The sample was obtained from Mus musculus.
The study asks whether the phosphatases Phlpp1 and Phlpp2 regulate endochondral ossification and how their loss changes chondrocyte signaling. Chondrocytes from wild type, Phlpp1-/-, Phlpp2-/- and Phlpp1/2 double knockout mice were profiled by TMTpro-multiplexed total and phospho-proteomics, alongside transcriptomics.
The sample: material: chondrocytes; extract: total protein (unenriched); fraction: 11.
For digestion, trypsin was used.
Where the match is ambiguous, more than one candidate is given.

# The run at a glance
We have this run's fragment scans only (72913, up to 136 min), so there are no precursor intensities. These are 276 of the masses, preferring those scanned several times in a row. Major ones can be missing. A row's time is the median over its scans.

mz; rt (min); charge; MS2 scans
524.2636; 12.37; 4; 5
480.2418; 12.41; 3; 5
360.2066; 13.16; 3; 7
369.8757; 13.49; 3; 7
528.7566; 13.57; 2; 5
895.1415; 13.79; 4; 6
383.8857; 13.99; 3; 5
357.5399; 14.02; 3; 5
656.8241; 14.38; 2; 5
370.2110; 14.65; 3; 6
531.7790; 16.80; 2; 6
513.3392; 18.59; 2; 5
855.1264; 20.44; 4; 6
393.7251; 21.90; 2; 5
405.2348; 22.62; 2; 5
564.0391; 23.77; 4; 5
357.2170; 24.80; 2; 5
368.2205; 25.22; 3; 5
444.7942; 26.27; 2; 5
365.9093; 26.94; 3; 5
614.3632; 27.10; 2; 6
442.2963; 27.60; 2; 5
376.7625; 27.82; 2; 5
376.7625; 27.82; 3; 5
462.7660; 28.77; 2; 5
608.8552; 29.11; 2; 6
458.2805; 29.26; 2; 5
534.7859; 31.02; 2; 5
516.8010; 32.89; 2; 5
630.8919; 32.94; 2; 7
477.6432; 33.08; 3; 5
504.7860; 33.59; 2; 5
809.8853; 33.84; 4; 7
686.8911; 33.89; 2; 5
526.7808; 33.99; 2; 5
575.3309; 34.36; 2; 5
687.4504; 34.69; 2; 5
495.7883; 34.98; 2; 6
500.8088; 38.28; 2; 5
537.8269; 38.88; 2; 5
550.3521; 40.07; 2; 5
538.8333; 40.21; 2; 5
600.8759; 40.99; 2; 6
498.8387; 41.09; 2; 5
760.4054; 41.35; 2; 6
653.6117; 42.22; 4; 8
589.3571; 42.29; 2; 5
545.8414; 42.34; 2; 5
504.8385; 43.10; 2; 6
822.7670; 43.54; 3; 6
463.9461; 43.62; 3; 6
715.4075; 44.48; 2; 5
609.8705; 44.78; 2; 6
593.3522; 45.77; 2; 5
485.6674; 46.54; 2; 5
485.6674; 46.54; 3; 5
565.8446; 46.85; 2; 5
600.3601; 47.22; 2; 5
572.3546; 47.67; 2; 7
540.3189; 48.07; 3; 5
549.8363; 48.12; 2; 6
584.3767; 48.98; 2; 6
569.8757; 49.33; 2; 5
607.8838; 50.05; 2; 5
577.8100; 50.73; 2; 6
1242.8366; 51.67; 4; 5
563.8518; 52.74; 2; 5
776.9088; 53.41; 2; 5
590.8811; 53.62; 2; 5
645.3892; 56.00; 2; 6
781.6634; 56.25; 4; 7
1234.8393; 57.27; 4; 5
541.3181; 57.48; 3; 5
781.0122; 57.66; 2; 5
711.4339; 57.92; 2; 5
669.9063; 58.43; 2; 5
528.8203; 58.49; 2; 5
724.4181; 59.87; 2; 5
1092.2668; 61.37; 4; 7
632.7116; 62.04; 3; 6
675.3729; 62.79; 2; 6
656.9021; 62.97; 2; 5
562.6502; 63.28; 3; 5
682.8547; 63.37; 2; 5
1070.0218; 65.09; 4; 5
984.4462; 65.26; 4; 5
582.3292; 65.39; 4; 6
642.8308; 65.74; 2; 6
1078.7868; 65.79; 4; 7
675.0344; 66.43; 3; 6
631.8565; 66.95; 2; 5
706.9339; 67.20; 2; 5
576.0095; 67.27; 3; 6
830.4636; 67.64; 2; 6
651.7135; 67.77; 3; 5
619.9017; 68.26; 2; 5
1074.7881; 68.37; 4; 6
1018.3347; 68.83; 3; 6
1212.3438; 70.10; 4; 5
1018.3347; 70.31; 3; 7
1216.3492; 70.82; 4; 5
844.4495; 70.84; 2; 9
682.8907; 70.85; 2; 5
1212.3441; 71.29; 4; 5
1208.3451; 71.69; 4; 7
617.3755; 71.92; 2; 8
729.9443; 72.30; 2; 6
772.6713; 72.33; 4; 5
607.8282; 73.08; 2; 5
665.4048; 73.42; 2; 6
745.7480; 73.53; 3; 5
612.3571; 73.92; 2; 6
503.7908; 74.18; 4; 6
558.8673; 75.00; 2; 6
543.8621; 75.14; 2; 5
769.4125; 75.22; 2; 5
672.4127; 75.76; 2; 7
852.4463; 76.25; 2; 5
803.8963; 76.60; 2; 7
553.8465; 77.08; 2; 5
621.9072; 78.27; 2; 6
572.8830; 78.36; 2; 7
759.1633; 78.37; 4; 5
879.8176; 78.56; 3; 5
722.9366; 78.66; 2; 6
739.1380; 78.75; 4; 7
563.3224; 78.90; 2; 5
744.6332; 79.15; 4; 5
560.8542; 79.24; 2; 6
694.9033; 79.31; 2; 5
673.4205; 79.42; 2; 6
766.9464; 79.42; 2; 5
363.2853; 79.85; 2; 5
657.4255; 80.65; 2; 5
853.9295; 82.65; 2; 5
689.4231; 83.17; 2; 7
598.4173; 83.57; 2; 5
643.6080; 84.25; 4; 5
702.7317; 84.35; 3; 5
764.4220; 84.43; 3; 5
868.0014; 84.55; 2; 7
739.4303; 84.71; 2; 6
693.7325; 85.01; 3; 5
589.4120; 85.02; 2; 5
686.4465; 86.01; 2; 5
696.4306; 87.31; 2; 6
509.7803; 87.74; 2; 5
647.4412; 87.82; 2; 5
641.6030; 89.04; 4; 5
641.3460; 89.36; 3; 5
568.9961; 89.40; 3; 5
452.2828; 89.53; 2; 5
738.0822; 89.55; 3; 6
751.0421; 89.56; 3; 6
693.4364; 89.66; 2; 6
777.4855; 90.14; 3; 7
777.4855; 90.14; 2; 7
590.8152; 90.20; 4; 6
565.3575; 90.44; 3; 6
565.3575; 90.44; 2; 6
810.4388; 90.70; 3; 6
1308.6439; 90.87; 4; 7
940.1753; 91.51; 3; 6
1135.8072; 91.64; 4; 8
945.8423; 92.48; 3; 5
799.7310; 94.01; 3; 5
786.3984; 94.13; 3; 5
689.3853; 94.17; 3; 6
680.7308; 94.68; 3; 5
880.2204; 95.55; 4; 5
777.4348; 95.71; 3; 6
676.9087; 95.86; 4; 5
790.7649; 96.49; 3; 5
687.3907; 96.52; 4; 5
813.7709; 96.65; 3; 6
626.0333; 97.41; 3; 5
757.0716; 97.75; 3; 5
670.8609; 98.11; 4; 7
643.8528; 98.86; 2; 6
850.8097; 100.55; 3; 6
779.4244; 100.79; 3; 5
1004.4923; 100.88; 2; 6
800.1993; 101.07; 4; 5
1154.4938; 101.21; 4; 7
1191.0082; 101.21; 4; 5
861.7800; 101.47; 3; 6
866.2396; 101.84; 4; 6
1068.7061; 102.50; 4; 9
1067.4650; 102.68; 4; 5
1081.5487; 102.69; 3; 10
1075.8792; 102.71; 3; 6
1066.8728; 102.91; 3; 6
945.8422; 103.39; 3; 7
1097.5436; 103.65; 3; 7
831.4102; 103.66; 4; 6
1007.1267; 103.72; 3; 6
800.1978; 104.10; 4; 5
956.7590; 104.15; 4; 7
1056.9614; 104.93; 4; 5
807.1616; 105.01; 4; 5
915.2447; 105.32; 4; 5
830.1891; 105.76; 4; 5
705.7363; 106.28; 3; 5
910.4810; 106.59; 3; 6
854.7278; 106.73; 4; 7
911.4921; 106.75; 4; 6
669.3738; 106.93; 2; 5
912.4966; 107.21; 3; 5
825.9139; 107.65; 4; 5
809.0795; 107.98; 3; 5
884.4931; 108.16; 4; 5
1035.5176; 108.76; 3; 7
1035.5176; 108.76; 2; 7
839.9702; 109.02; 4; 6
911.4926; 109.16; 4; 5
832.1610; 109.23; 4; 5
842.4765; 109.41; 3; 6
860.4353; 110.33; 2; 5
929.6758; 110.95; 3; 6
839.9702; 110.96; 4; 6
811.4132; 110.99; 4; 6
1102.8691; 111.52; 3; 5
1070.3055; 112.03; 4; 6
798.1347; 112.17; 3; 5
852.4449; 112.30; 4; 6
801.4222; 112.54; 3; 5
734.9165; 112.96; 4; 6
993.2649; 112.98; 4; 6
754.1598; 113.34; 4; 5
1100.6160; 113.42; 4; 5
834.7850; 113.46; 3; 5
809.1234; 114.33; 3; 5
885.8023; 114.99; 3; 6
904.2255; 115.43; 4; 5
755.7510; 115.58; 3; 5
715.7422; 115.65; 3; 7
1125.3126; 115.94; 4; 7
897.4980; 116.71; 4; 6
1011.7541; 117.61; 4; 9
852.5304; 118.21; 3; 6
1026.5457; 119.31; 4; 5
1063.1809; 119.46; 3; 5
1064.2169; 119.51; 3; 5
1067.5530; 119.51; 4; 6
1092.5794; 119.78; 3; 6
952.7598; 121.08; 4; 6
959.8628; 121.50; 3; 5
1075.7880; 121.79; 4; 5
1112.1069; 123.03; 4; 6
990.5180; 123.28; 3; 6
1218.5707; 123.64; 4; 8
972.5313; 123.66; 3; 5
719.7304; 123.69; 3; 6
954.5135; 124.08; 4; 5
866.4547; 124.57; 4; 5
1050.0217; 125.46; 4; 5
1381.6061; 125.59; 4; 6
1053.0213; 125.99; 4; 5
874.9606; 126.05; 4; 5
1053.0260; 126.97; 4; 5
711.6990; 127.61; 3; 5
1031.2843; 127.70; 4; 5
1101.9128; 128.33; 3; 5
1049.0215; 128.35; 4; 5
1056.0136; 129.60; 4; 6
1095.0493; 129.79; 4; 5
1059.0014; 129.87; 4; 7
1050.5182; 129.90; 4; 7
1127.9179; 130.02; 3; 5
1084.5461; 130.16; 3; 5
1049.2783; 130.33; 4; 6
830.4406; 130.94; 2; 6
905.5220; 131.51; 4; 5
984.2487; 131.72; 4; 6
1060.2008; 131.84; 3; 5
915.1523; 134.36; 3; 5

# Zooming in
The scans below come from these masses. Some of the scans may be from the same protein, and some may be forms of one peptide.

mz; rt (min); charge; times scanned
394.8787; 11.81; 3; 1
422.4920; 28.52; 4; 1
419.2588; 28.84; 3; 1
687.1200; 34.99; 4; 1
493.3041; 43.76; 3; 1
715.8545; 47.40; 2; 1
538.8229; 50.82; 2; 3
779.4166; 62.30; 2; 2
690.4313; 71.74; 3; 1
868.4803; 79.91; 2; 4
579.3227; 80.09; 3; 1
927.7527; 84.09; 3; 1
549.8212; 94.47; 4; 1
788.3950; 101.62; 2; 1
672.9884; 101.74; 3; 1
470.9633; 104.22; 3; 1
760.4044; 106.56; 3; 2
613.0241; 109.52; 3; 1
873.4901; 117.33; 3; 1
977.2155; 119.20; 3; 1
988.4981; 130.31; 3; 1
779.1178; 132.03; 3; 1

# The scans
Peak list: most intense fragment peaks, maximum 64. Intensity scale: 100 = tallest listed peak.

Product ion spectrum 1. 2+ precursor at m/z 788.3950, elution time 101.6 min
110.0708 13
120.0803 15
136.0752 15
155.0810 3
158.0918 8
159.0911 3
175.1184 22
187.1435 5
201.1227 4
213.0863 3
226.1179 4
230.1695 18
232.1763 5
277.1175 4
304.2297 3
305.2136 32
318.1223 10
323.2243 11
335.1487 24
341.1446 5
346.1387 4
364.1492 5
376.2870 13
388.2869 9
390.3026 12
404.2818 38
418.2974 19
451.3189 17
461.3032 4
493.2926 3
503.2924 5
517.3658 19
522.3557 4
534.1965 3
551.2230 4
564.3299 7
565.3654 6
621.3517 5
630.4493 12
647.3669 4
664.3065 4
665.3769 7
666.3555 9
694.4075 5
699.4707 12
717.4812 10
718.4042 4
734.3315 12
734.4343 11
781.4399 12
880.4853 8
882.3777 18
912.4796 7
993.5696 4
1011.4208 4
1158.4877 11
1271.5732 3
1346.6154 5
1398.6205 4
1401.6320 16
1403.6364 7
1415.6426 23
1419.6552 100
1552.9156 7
Suggested sequence: (tmtpro)-LFESMLSEC(cam)R
Conf.: confident, 99%
Protein: Signal recognition particle subunit SRP68 (Srp68, Q8BMA6)
Ions assigned: 175.12 -> y1 | 335.15 -> y2 | 551.22 -> y4 | 664.31 -> y5 | 882.38 -> y7 | 1011.42 -> y8 | 1158.49 -> y9 | 418.30 -> b1 | 565.37 -> b2 | 694.41 -> b3 | 781.44 -> b4 | 912.48 -> b5 | 158.09 -> y1-NH3 | 318.12 -> y2-NH3 | 534.20 -> y4-NH3 | 390.30 -> a1 | 346.14 -> int FES-H2O | 364.15 -> int FES | 120.08 -> imm. F | 305.21 -> whole tag

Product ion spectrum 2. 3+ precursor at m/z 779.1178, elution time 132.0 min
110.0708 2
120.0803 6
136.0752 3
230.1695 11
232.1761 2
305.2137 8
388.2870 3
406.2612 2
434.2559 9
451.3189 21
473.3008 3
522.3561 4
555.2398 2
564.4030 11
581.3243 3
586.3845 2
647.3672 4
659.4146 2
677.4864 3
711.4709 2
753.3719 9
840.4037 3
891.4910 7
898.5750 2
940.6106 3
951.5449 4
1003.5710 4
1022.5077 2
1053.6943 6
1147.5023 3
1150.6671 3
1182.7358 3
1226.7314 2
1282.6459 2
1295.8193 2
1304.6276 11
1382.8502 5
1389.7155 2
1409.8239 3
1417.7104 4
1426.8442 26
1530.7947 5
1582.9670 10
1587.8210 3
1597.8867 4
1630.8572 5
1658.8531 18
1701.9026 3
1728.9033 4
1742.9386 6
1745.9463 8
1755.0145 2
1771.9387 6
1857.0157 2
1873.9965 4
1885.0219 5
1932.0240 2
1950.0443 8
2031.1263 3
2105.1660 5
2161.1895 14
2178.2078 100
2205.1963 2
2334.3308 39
Suggested sequence: (tmtpro)-EFGDSLSLEILQIIK(tmtpro) + a sodium ion in place of a proton (+21.982 Da) (site open)
Conf.: fairly confident, 90%
Protein: Signal recognition particle subunit SRP68 (Srp68, Q8BMA6)
Ions assigned: 451.32 -> y1 | 564.40 -> y2 | 677.49 -> y3 | 1182.74 -> y7 | 1295.82 -> y8 | 1382.85 -> y9 | 1582.97 -> y11 | 1755.01 -> y13 | 951.54 -> y14^2 | 434.26 -> b1 | 581.32 -> b2 | 753.37 -> b4 | 840.40 -> b5 | 1304.63 -> b9 | 1417.71 -> b10 | 1530.79 -> b11 | 1658.85 -> b12 | 1771.94 -> b13 | 1885.02 -> b14 | 1022.51 -> b7-H2O | 406.26 -> a1 | 1389.72 -> a10 | 1630.86 -> a12 | 1857.02 -> a14 | 120.08 -> imm. F | 305.21 -> whole tag

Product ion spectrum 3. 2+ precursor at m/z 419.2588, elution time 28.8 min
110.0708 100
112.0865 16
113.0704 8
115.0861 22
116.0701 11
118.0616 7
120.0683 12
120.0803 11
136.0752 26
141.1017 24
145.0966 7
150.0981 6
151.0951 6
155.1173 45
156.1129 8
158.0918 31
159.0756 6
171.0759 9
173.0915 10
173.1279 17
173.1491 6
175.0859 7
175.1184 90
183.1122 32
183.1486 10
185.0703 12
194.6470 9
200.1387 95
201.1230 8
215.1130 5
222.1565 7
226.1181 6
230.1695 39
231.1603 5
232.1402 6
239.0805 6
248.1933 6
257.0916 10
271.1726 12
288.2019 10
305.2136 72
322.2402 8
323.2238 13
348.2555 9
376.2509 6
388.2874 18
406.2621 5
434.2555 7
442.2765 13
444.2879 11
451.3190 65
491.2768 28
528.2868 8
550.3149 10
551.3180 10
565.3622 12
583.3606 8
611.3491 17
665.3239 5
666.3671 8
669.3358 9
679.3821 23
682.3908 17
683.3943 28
Suggested sequence: no reliable match

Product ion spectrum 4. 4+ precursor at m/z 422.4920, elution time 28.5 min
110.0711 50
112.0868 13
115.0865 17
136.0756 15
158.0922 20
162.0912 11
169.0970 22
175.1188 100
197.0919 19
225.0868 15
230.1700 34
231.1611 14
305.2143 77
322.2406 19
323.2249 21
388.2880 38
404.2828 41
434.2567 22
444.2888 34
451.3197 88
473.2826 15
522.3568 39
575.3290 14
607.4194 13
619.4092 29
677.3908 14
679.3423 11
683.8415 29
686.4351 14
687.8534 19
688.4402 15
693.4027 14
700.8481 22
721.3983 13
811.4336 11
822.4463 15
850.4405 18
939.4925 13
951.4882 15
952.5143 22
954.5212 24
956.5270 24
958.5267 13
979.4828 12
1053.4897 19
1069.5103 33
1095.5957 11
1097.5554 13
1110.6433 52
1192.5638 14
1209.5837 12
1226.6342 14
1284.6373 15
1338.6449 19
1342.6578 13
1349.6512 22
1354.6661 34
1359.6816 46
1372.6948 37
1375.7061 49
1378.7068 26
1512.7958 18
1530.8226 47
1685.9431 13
Suggested sequence: (tmtpro)-RMEEETK(tmtpro)R
Conf.: confident, 99%
Protein: Phosphatidylinositol transfer protein alpha isoform (Pitpna, P53810)
Ions assigned: 175.12 -> y1 | 607.42 -> y2 | 1095.60 -> y6 | 1226.63 -> y7 | 231.16 -> b1^2 | 721.40 -> b3 | 850.44 -> b4 | 979.48 -> b5 | 158.09 -> y1-NH3 | 575.33 -> b2-NH3 | 693.40 -> a3 | 822.45 -> a4 | 951.49 -> a5 | 112.09 -> imm. R-NH3 | 305.21 -> whole tag

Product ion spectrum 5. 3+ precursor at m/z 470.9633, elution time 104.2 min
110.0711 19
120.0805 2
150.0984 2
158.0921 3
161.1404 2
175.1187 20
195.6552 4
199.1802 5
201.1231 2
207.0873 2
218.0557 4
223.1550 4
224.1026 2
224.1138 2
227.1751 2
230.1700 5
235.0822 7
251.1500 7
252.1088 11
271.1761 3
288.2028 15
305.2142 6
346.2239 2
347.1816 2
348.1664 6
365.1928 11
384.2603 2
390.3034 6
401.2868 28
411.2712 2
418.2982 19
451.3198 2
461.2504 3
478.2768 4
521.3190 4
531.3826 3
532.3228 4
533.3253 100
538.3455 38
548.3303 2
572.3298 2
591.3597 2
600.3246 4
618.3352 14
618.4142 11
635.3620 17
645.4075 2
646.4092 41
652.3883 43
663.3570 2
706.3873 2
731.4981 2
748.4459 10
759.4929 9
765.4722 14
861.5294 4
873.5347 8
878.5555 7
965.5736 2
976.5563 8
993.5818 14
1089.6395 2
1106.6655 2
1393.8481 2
Suggested sequence: (tmtpro)-IDLLNHLIR
Conf.: confident, 99%
Protein: Receptor-interacting serine/threonine-protein kinase 1 (Ripk1, Q60855)
Ions assigned: 175.12 -> y1 | 288.20 -> y2 | 401.29 -> y3 | 538.35 -> y4 | 652.39 -> y5 | 765.47 -> y6 | 878.56 -> y7 | 993.58 -> y8 | 418.30 -> b1 | 533.33 -> b2 | 646.41 -> b3 | 759.49 -> b4 | 873.53 -> b5 | 158.09 -> y1-NH3 | 271.18 -> y2-NH3 | 384.26 -> y3-NH3 | 521.32 -> y4-NH3 | 635.36 -> y5-NH3 | 748.45 -> y6-NH3 | 861.53 -> y7-NH3 | 976.56 -> y8-NH3 | 390.30 -> a1 | 618.41 -> a3 | 731.50 -> a4 | 199.18 -> int LL-CO | 223.16 -> int HL-CO | 224.11 -> int NH-CO | 227.18 -> int LL | 251.15 -> int HL | 252.11 -> int NH | 365.19 -> int LNH | 478.28 -> int LLNH | 110.07 -> imm. H | 305.21 -> whole tag

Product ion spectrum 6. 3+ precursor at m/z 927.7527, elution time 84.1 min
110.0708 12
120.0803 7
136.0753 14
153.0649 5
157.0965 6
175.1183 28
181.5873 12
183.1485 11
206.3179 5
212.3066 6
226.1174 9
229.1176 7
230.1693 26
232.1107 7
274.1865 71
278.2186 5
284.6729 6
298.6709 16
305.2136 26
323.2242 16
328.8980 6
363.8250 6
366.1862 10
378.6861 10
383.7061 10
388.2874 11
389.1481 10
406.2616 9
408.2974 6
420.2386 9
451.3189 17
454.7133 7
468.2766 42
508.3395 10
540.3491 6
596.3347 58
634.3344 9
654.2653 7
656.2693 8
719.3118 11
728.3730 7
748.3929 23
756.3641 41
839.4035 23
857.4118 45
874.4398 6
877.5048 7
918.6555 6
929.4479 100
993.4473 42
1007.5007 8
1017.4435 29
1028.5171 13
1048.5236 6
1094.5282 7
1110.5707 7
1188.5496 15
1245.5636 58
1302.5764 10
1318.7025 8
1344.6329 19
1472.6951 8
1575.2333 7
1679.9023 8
Suggested sequence: (tmtpro)-YQC(cam)TC(cam)LDGAVGC(cam)VPLC(cam)SM(ox)DVR
Conf.: confident, 99%
Protein: CCN family member 2 (Ccn2, P29268)
Ions assigned: 175.12 -> y1 | 274.19 -> y2 | 993.45 -> y8 | 468.28 -> b1 | 596.33 -> b2 | 756.36 -> b3 | 857.41 -> b4 | 1017.44 -> b5 | 1245.56 -> b7 | 1302.58 -> b8 | 719.31 -> y6-CH4SO | 929.45 -> y8-CH4SO | 1028.52 -> y9-CH4SO | 1188.55 -> y10-CH4SO | 1344.63 -> y12-CH4SO | 1472.70 -> y14-CH4SO | 839.40 -> b4-H2O | 728.37 -> a3 | 157.10 -> int VG | 229.12 -> int LD | 389.15 -> int C(cam)LD | 136.08 -> imm. Y | 305.21 -> whole tag

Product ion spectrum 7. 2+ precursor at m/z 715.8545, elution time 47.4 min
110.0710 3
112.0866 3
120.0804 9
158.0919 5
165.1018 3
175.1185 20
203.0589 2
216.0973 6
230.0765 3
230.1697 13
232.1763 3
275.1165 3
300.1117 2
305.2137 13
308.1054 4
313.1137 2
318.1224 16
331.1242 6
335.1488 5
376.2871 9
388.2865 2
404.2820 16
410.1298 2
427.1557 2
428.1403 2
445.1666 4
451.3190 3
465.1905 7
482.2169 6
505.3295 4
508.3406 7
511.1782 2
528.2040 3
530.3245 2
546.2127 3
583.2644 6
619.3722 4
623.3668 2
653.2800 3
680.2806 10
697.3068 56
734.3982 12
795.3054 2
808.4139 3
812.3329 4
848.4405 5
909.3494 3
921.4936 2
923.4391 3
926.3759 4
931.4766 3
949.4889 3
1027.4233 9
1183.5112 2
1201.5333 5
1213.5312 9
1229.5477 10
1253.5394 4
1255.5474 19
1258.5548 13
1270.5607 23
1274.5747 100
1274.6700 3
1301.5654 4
Suggested sequence: (tmtpro)-VTNDNTFC(cam)R
Conf.: confident, 99%
Protein: CCN family member 2 (Ccn2, P29268)
Ions assigned: 175.12 -> y1 | 335.15 -> y2 | 482.22 -> y3 | 583.26 -> y4 | 697.31 -> y5 | 812.33 -> y6 | 926.38 -> y7 | 1027.42 -> y8 | 404.28 -> b1 | 505.33 -> b2 | 619.37 -> b3 | 734.40 -> b4 | 848.44 -> b5 | 949.49 -> b6 | 158.09 -> y1-NH3 | 318.12 -> y2-NH3 | 465.19 -> y3-NH3 | 680.28 -> y5-NH3 | 795.31 -> y6-NH3 | 909.35 -> y7-NH3 | 931.48 -> b6-H2O | 376.29 -> a1 | 921.49 -> a6 | 216.10 -> int TN | 230.08 -> int ND | 308.11 -> int FC(cam) | 313.11 -> int TND-H2O | 331.12 -> int TND | 445.17 -> int TNDN | 112.09 -> imm. R-NH3 | 120.08 -> imm. F | 305.21 -> whole tag

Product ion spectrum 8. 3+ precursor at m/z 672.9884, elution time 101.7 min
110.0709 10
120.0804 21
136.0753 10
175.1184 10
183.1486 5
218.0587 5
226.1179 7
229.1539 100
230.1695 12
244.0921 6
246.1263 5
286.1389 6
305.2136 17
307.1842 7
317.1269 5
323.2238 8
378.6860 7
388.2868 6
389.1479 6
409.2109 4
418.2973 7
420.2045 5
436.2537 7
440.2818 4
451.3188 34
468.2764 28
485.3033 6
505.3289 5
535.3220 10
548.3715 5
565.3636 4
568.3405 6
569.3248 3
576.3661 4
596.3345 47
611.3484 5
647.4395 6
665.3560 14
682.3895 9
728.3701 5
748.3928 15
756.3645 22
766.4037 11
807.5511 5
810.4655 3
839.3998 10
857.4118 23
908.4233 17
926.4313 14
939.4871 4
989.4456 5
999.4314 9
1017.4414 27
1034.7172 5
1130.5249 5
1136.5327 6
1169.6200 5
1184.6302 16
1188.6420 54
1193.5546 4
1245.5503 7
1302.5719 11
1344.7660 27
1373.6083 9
Against scan 6, the neutral mass is about 764.29 Da lighter. The peaks in common include that scan's b1, b2, b3, b4, b5, b7 and b8. Moved by the same mass: scan 6's y8 to 229.15 (y2 here).
Suggested sequence: (tmtpro)-YQC(cam)TC(cam)LDGAVGC(cam)VPL
Conf.: confident, 99%
Protein: CCN family member 2 (Ccn2, P29268)
Ions assigned: 229.15 -> y2 | 468.28 -> b1 | 596.33 -> b2 | 756.36 -> b3 | 857.41 -> b4 | 1017.44 -> b5 | 1130.52 -> b6 | 1245.55 -> b7 | 1302.57 -> b8 | 1373.61 -> b9 | 839.40 -> b4-H2O | 999.43 -> b5-H2O | 440.28 -> a1 | 568.34 -> a2 | 728.37 -> a3 | 989.45 -> a5 | 218.06 -> int GC(cam) | 244.09 -> int DGA | 286.14 -> int LDG | 317.13 -> int VGC(cam) | 389.15 -> int C(cam)LD | 136.08 -> imm. Y | 305.21 -> whole tag

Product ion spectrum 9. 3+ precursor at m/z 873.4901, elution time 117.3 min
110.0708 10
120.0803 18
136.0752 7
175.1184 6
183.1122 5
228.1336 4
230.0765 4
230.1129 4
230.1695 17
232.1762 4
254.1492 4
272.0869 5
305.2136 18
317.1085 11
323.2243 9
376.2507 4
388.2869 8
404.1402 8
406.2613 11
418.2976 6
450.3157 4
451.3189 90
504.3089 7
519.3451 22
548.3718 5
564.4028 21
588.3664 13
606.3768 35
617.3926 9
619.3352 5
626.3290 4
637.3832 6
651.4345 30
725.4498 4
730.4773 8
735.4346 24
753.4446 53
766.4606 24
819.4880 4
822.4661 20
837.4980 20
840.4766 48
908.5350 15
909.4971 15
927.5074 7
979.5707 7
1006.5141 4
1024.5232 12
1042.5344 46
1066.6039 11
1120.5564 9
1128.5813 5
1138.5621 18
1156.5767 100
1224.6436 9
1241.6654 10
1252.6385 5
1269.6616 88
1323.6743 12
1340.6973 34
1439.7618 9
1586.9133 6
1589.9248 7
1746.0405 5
Suggested sequence: (tmtpro)-TLSFSSDNIAVLSAAADSIK(tmtpro)
Conf.: confident, 99%
Protein: WD repeat-containing protein 3 (Wdr3, Q8BHB4)
Ions assigned: 451.32 -> y1 | 564.40 -> y2 | 651.43 -> y3 | 766.46 -> y4 | 837.50 -> y5 | 908.54 -> y6 | 979.57 -> y7 | 1066.60 -> y8 | 406.26 -> b1 | 519.35 -> b2 | 606.38 -> b3 | 753.44 -> b4 | 840.48 -> b5 | 927.51 -> b6 | 1042.53 -> b7 | 1156.58 -> b8 | 1269.66 -> b9 | 1340.70 -> b10 | 1439.76 -> b11 | 819.49 -> y5-H2O | 588.37 -> b3-H2O | 735.43 -> b4-H2O | 822.47 -> b5-H2O | 909.50 -> b6-H2O | 1024.52 -> b7-H2O | 1138.56 -> b8-H2O | 1252.64 -> b9-NH3 | 1323.67 -> b10-NH3 | 725.45 -> a4 | 1128.58 -> a8 | 1241.67 -> a9 | 228.13 -> int NI | 230.08 -> int DN | 230.11 -> int SAA | 317.11 -> int SDN | 404.14 -> int SSDN | 120.08 -> imm. F | 305.21 -> whole tag

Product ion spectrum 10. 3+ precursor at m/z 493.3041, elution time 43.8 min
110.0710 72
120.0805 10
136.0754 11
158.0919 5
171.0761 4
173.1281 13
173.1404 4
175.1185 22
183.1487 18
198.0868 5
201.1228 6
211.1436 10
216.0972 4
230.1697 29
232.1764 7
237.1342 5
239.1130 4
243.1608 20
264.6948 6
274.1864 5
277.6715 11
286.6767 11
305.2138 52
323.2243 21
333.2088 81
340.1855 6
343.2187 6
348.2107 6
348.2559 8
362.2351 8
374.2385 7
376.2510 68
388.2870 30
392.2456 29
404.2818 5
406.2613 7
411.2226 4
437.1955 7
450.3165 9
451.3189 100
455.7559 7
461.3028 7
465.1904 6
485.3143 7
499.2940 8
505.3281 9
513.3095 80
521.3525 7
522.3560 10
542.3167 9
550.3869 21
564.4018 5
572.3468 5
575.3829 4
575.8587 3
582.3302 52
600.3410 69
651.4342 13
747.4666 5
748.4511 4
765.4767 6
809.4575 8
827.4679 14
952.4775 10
Suggested sequence: (tmtpro)-AHSLNTVK(tmtpro)
Conf.: confident, 99%
Protein: A-kinase anchor protein 10, mitochondrial (Akap10, O88845)
Ions assigned: 451.32 -> y1 | 550.39 -> y2 | 651.43 -> y3 | 765.48 -> y4 | 376.25 -> b1 | 513.31 -> b2 | 600.34 -> b3 | 827.47 -> b5 | 747.47 -> y4-H2O | 748.45 -> y4-NH3 | 374.24 -> y4-H2O^2 | 582.33 -> b3-H2O | 348.21 -> b4-H2O^2 | 809.46 -> b5-H2O | 455.76 -> b6-H2O^2 | 348.26 -> a1 | 485.31 -> a2 | 572.35 -> a3 | 173.13 -> int SL-CO | 198.09 -> int NT-H2O | 201.12 -> int SL | 216.10 -> int NT | 110.07 -> imm. H | 305.21 -> whole tag

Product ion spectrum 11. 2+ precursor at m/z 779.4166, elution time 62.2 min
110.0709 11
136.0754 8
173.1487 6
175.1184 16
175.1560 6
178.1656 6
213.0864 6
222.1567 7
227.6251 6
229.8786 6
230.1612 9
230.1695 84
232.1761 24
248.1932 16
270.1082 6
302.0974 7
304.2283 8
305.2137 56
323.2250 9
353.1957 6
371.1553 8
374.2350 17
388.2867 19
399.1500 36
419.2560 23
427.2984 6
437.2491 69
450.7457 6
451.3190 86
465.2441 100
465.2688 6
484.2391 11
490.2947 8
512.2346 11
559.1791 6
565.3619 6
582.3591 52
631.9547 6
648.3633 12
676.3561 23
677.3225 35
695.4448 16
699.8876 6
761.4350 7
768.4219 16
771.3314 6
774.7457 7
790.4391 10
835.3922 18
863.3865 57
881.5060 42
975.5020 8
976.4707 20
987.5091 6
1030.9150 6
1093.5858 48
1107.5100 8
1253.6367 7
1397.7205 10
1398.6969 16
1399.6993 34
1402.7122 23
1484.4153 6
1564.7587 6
Suggested sequence: (tmtpro)-C(cam)PDGEIMK(tmtpro)
Conf.: confident, 99%
Protein: CCN family member 2 (Ccn2, P29268)
Ions assigned: 451.32 -> y1 | 582.36 -> y2 | 695.44 -> y3 | 881.51 -> y5 | 1093.59 -> y7 | 465.24 -> b1 | 677.32 -> b3 | 863.39 -> b5 | 976.47 -> b6 | 1107.51 -> b7 | 437.25 -> a1 | 835.39 -> a5 | 213.09 -> int PD | 270.11 -> int PDG | 302.10 -> int DGE | 399.15 -> int PDGE | 512.23 -> int PDGEI | 305.21 -> whole tag

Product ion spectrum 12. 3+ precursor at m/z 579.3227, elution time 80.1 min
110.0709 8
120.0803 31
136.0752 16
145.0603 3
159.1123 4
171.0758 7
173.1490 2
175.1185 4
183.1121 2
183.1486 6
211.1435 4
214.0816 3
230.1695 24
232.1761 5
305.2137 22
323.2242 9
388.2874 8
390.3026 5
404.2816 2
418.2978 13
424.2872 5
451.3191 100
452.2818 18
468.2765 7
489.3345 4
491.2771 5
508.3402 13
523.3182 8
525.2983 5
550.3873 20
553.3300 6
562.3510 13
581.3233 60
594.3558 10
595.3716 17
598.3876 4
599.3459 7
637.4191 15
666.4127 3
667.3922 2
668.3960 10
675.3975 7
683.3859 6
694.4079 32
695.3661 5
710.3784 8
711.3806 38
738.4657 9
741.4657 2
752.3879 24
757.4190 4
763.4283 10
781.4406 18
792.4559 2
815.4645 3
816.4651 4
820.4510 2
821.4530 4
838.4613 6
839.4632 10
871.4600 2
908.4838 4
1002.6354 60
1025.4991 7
Suggested sequence: (tmtpro)-FELSGC(cam)TSVK(tmtpro)
Conf.: confident, 99%
Protein: CCN family member 2 (Ccn2, P29268)
Ions assigned: 451.32 -> y1 | 550.39 -> y2 | 637.42 -> y3 | 738.47 -> y4 | 452.28 -> b1 | 581.32 -> b2 | 694.41 -> b3 | 781.44 -> b4 | 838.46 -> b5 | 763.43 -> b4-H2O | 820.45 -> b5-H2O | 424.29 -> a1 | 553.33 -> a2 | 666.41 -> a3 | 145.06 -> int SG | 120.08 -> imm. F | 305.21 -> whole tag

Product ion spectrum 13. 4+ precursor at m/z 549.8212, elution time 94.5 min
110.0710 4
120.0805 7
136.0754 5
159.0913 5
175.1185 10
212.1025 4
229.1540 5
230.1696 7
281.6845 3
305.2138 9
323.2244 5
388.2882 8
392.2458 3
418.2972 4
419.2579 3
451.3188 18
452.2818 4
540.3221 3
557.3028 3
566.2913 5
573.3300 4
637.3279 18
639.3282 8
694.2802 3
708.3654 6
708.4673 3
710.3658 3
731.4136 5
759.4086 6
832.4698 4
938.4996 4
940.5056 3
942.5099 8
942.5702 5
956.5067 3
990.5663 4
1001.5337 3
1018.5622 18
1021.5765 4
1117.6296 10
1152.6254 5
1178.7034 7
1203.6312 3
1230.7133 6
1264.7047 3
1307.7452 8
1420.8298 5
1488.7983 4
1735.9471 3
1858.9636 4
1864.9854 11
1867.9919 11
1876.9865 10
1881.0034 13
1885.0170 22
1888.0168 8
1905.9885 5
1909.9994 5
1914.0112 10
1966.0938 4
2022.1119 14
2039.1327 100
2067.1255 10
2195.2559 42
Suggested sequence: (tmtpro)-REWLEVLEETK(tmtpro)R
Conf.: confident, 99%
Protein: Exocyst complex component 8 (Exoc8, Q6PGF7)
Ions assigned: 175.12 -> y1 | 708.47 -> y3 | 419.26 -> y4^2 | 540.32 -> y6^2 | 1178.70 -> y7 | 1307.75 -> y8 | 1420.83 -> y9 | 1735.95 -> y11 | 1018.56 -> b5 | 1117.63 -> b6 | 1230.71 -> b7 | 1488.80 -> b9 | 573.33 -> b2-NH3 | 759.41 -> b3-NH3 | 1001.53 -> b5-NH3 | 990.57 -> a5 | 159.09 -> imm. W | 305.21 -> whole tag

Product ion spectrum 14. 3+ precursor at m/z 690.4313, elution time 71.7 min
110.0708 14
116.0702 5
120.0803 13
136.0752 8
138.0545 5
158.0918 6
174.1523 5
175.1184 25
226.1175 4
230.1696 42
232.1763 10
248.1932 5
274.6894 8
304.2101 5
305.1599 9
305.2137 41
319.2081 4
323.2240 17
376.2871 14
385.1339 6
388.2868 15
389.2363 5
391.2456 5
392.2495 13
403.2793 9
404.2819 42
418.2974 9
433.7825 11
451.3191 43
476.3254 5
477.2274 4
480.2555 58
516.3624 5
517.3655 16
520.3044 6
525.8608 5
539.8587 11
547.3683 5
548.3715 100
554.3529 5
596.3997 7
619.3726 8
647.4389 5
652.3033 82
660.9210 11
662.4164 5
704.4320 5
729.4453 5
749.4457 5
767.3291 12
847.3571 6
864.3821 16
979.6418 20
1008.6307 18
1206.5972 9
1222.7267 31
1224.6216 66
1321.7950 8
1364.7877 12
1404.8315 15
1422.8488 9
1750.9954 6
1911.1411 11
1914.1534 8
Suggested sequence: (tmtpro)-K(tmtpro)ELVLESNPK(tmtpro)
Conf.: confident, 99%
Protein: DNA repair endonuclease XPF (Ercc4, Q9QZD4)
Ions assigned: 451.32 -> y1 | 548.37 -> y2 | 274.69 -> y2^2 | 662.42 -> y3 | 749.45 -> y4 | 433.78 -> b2^2 | 979.64 -> b3 | 539.86 -> b4^2 | 596.40 -> b5^2 | 660.92 -> b6^2 | 704.43 -> b7^2 | 305.21 -> whole tag
Another precursor seems to contribute: (tmtpro)-VK(tmtpro)GDVDVTVPK(tmtpro)/3 at m/z 690.43, with 647.44 -> y3 | 1008.63 -> b4 | 1222.73 -> b6 | 1321.80 -> b7 | 1422.85 -> b8

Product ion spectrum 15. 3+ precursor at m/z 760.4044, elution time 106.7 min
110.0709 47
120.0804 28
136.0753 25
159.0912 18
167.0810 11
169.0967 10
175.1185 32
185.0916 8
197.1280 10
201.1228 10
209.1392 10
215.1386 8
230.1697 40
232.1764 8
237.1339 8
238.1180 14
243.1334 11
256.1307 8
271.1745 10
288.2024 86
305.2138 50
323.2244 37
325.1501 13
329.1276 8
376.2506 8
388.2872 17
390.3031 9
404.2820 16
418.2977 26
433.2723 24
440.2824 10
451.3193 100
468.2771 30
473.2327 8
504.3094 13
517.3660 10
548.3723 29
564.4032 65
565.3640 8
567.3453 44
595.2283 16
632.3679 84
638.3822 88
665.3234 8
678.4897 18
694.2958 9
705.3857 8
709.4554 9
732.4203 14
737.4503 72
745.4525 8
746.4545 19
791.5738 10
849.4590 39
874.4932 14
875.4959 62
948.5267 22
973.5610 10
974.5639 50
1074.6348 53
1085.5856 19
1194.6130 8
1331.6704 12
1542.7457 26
Suggested sequence: (tmtpro)-YVAVPAC(cam)EHVFIWDLR
Conf.: confident, 99%
Protein: WD repeat-containing protein 3 (Wdr3, Q8BHB4)
Ions assigned: 175.12 -> y1 | 288.20 -> y2 | 849.46 -> y6 | 948.53 -> y7 | 1085.59 -> y8 | 1542.75 -> y12 | 468.28 -> b1 | 567.35 -> b2 | 638.38 -> b3 | 737.45 -> b4 | 1194.61 -> b8 | 1331.67 -> b9 | 271.17 -> y2-NH3 | 440.28 -> a1 | 709.46 -> a4 | 329.13 -> int PAC(cam) | 595.23 -> int PAC(cam)EH | 694.30 -> int PAC(cam)EHV | 110.07 -> imm. H | 120.08 -> imm. F | 136.08 -> imm. Y | 159.09 -> imm. W | 305.21 -> whole tag
Another precursor seems to contribute: (tmtpro)-QAQIEVVPSASALIIK(tmtpro)/3 at m/z 759.13, with 451.32 -> y1 | 504.31 -> b2 | 564.40 -> y2 | 632.37 -> b3 | 745.45 -> b4 | 874.49 -> b5 | 973.56 -> b6

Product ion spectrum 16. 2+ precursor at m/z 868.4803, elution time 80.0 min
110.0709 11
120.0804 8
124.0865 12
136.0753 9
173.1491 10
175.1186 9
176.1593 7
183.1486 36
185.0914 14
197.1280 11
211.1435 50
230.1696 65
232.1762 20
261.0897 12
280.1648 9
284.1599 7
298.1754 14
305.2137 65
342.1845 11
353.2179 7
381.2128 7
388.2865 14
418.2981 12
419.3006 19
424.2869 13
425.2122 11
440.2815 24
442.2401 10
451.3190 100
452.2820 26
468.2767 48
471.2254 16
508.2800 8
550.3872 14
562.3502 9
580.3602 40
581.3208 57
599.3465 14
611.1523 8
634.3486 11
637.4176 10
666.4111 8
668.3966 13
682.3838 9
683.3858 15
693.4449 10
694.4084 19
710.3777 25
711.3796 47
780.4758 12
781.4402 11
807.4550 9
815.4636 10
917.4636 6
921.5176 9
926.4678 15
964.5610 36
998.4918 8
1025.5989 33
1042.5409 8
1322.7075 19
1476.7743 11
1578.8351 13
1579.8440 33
The same neutral mass as scan 12, in a different charge state and at about the same time. The peaks in common include that scan's b1, b2, b3, b4, y1, y2 and y3.
Suggested sequence: (tmtpro)-FELSGC(cam)TSVK(tmtpro)
Conf.: confident, 99%
Protein: CCN family member 2 (Ccn2, P29268)
Ions assigned: 451.32 -> y1 | 550.39 -> y2 | 637.42 -> y3 | 1042.54 -> y7 | 452.28 -> b1 | 581.32 -> b2 | 694.41 -> b3 | 781.44 -> b4 | 998.49 -> b6 | 424.29 -> a1 | 666.41 -> a3 | 120.08 -> imm. F | 305.21 -> whole tag

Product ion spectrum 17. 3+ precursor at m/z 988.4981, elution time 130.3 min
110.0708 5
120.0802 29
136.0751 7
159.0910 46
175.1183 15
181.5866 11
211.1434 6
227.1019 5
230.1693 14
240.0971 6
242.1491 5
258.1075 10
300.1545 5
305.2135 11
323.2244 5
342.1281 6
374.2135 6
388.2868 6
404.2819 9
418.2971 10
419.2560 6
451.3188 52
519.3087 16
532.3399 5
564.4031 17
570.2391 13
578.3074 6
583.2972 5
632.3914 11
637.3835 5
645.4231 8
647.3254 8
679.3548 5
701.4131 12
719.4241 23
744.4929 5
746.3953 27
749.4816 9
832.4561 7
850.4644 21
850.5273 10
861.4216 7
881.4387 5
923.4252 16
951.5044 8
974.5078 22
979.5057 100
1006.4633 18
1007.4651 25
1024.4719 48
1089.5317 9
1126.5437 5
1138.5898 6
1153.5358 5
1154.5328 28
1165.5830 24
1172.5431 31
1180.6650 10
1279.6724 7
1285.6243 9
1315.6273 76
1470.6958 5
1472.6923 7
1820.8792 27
Suggested sequence: (tmtpro)-VDLSMEWIQELPEDLDVC(cam)IAQR
Conf.: confident, 99%
Protein: Exocyst complex component 8 (Exoc8, Q6PGF7)
Ions assigned: 175.12 -> y1 | 374.21 -> y3 | 647.33 -> y5 | 746.40 -> y6 | 861.42 -> y7 | 974.51 -> y8 | 1089.53 -> y9 | 1315.63 -> y11 | 404.28 -> b1 | 519.31 -> b2 | 632.39 -> b3 | 719.42 -> b4 | 850.46 -> b5 | 979.51 -> b6 | 1165.58 -> b7 | 701.41 -> b4-H2O | 832.46 -> b5-H2O | 951.50 -> a6 | 211.14 -> int LP | 227.10 -> int PE | 240.10 -> int QE-H2O | 242.15 -> int IQ | 258.11 -> int QE | 342.13 -> int PED | 570.24 -> int PEDLD | 159.09 -> imm. W | 305.21 -> whole tag

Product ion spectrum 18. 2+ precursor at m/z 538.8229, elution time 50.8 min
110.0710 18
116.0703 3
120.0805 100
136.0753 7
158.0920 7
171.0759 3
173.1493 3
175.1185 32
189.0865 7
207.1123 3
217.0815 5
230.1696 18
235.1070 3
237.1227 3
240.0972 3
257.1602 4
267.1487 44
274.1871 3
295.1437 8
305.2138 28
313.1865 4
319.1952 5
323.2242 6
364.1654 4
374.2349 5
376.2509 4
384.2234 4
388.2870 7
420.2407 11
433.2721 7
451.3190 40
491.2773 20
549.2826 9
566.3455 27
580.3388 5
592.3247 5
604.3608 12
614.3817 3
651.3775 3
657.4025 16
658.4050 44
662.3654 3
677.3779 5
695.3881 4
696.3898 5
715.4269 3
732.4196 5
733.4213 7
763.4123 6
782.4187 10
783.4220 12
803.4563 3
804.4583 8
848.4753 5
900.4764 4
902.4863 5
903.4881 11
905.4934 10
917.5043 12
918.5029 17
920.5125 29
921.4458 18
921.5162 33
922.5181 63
Suggested sequence: (tmtpro)-DALQAVR
Conf.: fairly confident, 90%
Protein: Signal recognition particle subunit SRP68 (Srp68, Q8BMA6)
Ions assigned: 175.12 -> y1 | 274.19 -> y2 | 657.40 -> y6 | 420.24 -> b1 | 491.28 -> b2 | 604.36 -> b3 | 732.42 -> b4 | 803.46 -> b5 | 158.09 -> y1-NH3 | 257.16 -> y2-NH3 | 305.21 -> whole tag

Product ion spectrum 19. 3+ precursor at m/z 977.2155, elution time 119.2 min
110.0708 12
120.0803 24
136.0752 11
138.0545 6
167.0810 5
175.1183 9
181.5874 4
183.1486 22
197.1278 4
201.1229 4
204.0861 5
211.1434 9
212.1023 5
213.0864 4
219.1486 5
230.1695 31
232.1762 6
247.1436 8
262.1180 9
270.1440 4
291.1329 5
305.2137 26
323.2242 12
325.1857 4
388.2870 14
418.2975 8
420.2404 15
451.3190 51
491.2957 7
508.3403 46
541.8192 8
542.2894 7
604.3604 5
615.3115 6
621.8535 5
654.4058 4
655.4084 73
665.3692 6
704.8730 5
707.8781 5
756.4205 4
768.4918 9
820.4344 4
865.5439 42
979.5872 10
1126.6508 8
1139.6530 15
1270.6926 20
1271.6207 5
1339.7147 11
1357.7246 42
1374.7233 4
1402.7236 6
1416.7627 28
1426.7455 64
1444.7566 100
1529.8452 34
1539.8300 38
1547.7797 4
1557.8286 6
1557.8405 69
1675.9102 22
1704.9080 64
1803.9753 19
Suggested sequence: (tmtpro)-DK(tmtpro)ETGMSSLFVFNPIFGK(tmtpro)
Conf.: confident, 99%
Protein: ER membrane protein complex subunit 1 (Emc1, Q8C7X2)
Ions assigned: 451.32 -> y1 | 508.34 -> y2 | 655.41 -> y3 | 768.49 -> y4 | 865.54 -> y5 | 979.59 -> y6 | 1126.65 -> y7 | 420.24 -> b1 | 491.30 -> b3^2 | 541.82 -> b4^2 | 1139.65 -> b5 | 1270.69 -> b6 | 1357.72 -> b7 | 1444.76 -> b8 | 1557.84 -> b9 | 1704.91 -> b10 | 1803.98 -> b11 | 1339.71 -> b7-H2O | 1426.75 -> b8-H2O | 1539.83 -> b9-H2O | 1416.76 -> a8 | 1529.85 -> a9 | 183.15 -> int PI-CO | 201.12 -> int SL | 211.14 -> int PI | 212.10 -> int NP | 219.15 -> int FV-CO | 247.14 -> int FV | 262.12 -> int FN | 325.19 -> int NPI | 120.08 -> imm. F | 305.21 -> whole tag

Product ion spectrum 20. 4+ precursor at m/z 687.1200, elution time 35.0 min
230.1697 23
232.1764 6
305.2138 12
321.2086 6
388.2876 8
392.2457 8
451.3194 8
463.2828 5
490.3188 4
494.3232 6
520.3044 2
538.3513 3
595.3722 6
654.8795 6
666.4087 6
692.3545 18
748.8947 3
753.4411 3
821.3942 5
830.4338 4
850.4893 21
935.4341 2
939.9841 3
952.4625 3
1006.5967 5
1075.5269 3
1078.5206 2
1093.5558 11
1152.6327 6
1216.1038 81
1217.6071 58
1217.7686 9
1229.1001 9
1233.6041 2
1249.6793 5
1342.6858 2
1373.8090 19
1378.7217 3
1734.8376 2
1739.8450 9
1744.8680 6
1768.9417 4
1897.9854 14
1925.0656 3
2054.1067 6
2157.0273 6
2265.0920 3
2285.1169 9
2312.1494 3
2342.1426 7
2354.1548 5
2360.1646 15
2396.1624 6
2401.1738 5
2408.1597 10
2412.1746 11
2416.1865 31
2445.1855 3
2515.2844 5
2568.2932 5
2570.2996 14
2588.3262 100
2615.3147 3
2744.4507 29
Suggested sequence: (tmtpro)-SAGGDENK(tmtpro)ENERPSAGSK(tmtpro)
Conf.: confident, 99%
Protein: Signal recognition particle subunit SRP68 (Srp68, Q8BMA6)
Ions assigned: 451.32 -> y1 | 538.35 -> y2 | 595.37 -> y3 | 666.41 -> y4 | 753.44 -> y5 | 850.49 -> y6 | 1006.60 -> y7 | 1249.68 -> y9 | 1378.72 -> y10 | 1925.07 -> y12 | 2054.11 -> y13 | 392.25 -> b1 | 463.28 -> b2 | 520.30 -> b3 | 692.35 -> b5 | 821.39 -> b6 | 935.43 -> b7 | 748.89 -> b9^2 | 305.21 -> whole tag

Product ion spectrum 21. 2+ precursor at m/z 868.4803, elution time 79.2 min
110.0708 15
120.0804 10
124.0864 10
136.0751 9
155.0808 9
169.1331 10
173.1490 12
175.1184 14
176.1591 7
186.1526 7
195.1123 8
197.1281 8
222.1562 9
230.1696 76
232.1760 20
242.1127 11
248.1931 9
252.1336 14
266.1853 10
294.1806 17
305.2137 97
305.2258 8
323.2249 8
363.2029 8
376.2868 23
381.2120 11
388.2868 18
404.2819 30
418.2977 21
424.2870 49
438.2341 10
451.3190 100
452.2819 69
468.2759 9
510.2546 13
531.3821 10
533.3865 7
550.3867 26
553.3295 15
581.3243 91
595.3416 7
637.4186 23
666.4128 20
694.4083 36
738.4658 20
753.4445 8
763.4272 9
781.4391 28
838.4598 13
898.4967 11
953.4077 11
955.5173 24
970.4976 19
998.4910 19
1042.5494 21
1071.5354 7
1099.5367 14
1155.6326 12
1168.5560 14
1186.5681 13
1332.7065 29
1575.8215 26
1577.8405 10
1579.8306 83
Same precursor as scan 16. The peaks in common include scan 16's b2, b3, b4, b6, y1, y2, y3 and y7.
Suggested sequence: (tmtpro)-FELSGC(cam)TSVK(tmtpro)
Conf.: confident, 99%
Protein: CCN family member 2 (Ccn2, P29268)
Ions assigned: 451.32 -> y1 | 550.39 -> y2 | 637.42 -> y3 | 738.47 -> y4 | 898.50 -> y5 | 955.52 -> y6 | 1042.55 -> y7 | 1155.63 -> y8 | 452.28 -> b1 | 581.32 -> b2 | 694.41 -> b3 | 781.44 -> b4 | 838.46 -> b5 | 998.49 -> b6 | 1099.54 -> b7 | 1186.57 -> b8 | 763.43 -> b4-H2O | 1168.56 -> b8-H2O | 424.29 -> a1 | 553.33 -> a2 | 666.41 -> a3 | 753.44 -> a4 | 970.50 -> a6 | 120.08 -> imm. F | 305.21 -> whole tag

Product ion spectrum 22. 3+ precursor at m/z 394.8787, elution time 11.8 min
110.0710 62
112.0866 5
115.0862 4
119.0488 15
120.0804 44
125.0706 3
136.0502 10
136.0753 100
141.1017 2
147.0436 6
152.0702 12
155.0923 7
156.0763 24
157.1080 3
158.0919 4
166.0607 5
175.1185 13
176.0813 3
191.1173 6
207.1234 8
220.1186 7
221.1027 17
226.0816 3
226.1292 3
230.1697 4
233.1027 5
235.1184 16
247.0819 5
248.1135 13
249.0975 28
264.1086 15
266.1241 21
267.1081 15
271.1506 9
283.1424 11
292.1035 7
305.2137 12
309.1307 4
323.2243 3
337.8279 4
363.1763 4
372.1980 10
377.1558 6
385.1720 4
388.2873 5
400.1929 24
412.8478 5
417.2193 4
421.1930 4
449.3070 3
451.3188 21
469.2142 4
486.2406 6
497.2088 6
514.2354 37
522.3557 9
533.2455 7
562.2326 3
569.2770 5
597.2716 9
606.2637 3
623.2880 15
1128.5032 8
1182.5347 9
Suggested sequence: RNENM(ox)AK(tmtpro)
Conf.: confident, 99%
Protein: Signal recognition particle subunit SRP68 (Srp68, Q8BMA6)
Ions assigned: 451.32 -> y1 | 522.36 -> y2 | 271.15 -> b2 | 400.19 -> b3 | 514.24 -> b4 | 497.21 -> b4-NH3 | 597.27 -> b5-CH4SO | 372.20 -> a3 | 486.24 -> a4 | 112.09 -> imm. R-NH3 | 305.21 -> whole tag

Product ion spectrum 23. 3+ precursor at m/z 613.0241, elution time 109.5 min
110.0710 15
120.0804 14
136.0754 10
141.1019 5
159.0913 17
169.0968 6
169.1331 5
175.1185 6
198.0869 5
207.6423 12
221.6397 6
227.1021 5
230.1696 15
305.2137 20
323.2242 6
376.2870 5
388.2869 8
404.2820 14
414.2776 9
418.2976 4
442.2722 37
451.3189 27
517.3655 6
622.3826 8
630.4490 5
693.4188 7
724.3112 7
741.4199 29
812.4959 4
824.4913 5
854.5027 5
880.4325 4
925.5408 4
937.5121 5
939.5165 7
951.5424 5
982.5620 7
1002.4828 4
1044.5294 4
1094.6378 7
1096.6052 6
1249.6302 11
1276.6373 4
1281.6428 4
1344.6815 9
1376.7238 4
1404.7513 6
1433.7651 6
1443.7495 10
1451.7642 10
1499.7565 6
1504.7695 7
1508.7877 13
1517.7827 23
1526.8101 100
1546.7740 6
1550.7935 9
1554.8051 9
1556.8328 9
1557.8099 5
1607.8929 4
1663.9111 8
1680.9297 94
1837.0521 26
Suggested sequence: (tmtpro)-VLLLVDDEYK(tmtpro) + a sodium ion in place of a proton (+21.982 Da) (site open)
Conf.: tentative, 40%
Close rivals: something else, tentative, 60%
Protein: ER membrane protein complex subunit 1 (Emc1, Q8C7X2), if the peptide is right
Ions assigned: 451.32 -> y1 | 404.28 -> b1 | 517.37 -> b2 | 630.45 -> b3 | 1094.64 -> b7 | 376.29 -> a1 | 1837.05 -> parent | 136.08 -> imm. Y | 305.21 -> whole tag

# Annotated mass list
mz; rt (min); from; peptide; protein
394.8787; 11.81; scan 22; RNENM(ox)AK(tmtpro); Srp68
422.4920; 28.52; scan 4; (tmtpro)-RMEEETK(tmtpro)R; Pitpna
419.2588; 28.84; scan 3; unassigned; -
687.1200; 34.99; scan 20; (tmtpro)-SAGGDENK(tmtpro)ENERPSAGSK(tmtpro); Srp68
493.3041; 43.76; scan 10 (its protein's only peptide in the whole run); (tmtpro)-AHSLNTVK(tmtpro); Akap10 (rests on one peptide)
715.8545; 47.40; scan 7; (tmtpro)-VTNDNTFC(cam)R; Ccn2
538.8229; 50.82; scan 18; (tmtpro)-DALQAVR; Srp68
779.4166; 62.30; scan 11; (tmtpro)-C(cam)PDGEIMK(tmtpro); Ccn2
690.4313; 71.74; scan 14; (tmtpro)-K(tmtpro)ELVLESNPK(tmtpro); Ercc4
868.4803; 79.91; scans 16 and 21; (tmtpro)-FELSGC(cam)TSVK(tmtpro); Ccn2
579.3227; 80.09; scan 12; (tmtpro)-FELSGC(cam)TSVK(tmtpro); Ccn2
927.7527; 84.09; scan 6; (tmtpro)-YQC(cam)TC(cam)LDGAVGC(cam)VPLC(cam)SM(ox)DVR; Ccn2
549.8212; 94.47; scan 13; (tmtpro)-REWLEVLEETK(tmtpro)R; Exoc8
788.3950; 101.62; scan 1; (tmtpro)-LFESMLSEC(cam)R; Srp68
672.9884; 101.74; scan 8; (tmtpro)-YQC(cam)TC(cam)LDGAVGC(cam)VPL; Ccn2
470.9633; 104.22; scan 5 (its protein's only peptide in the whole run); (tmtpro)-IDLLNHLIR; Ripk1 (rests on one peptide)
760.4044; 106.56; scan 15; (tmtpro)-YVAVPAC(cam)EHVFIWDLR; Wdr3
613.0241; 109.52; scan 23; (tmtpro)-VLLLVDDEYK(tmtpro), carrying a sodium ion in place of a proton (+21.982 Da) at an undetermined site (only a guess); Emc1, if the peptide is right
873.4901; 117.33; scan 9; (tmtpro)-TLSFSSDNIAVLSAAADSIK(tmtpro); Wdr3
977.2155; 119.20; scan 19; (tmtpro)-DK(tmtpro)ETGMSSLFVFNPIFGK(tmtpro); Emc1
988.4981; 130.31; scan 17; (tmtpro)-VDLSMEWIQELPEDLDVC(cam)IAQR; Exoc8
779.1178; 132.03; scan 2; (tmtpro)-EFGDSLSLEILQIIK(tmtpro) + a sodium ion in place of a proton (+21.982 Da) (site open); Srp68

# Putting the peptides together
- Scans 1, 2, 18, 20 and 22: 5 peptides of Signal recognition particle subunit SRP68 (Srp68, Q8BMA6). These scans cover residues 31-48, 52-66, 335-351 and 393-399 of its 625 residues.
- Scans 6, 7, 8, 11, 12, 16 and 21: 5 peptides of CCN family member 2 (Ccn2, P29268). These scans cover residues 121-141, 220-228, 267-276 and 306-313 of its 348 residues.
- Scans 9 and 15: 2 peptides of WD repeat-containing protein 3 (Wdr3, Q8BHB4). These scans cover residues 38-53 and 419-438 of its 942 residues.
- Scans 13 and 17: 2 peptides of Exocyst complex component 8 (Exoc8, Q6PGF7). These scans cover residues 262-273 and 321-342 of its 716 residues.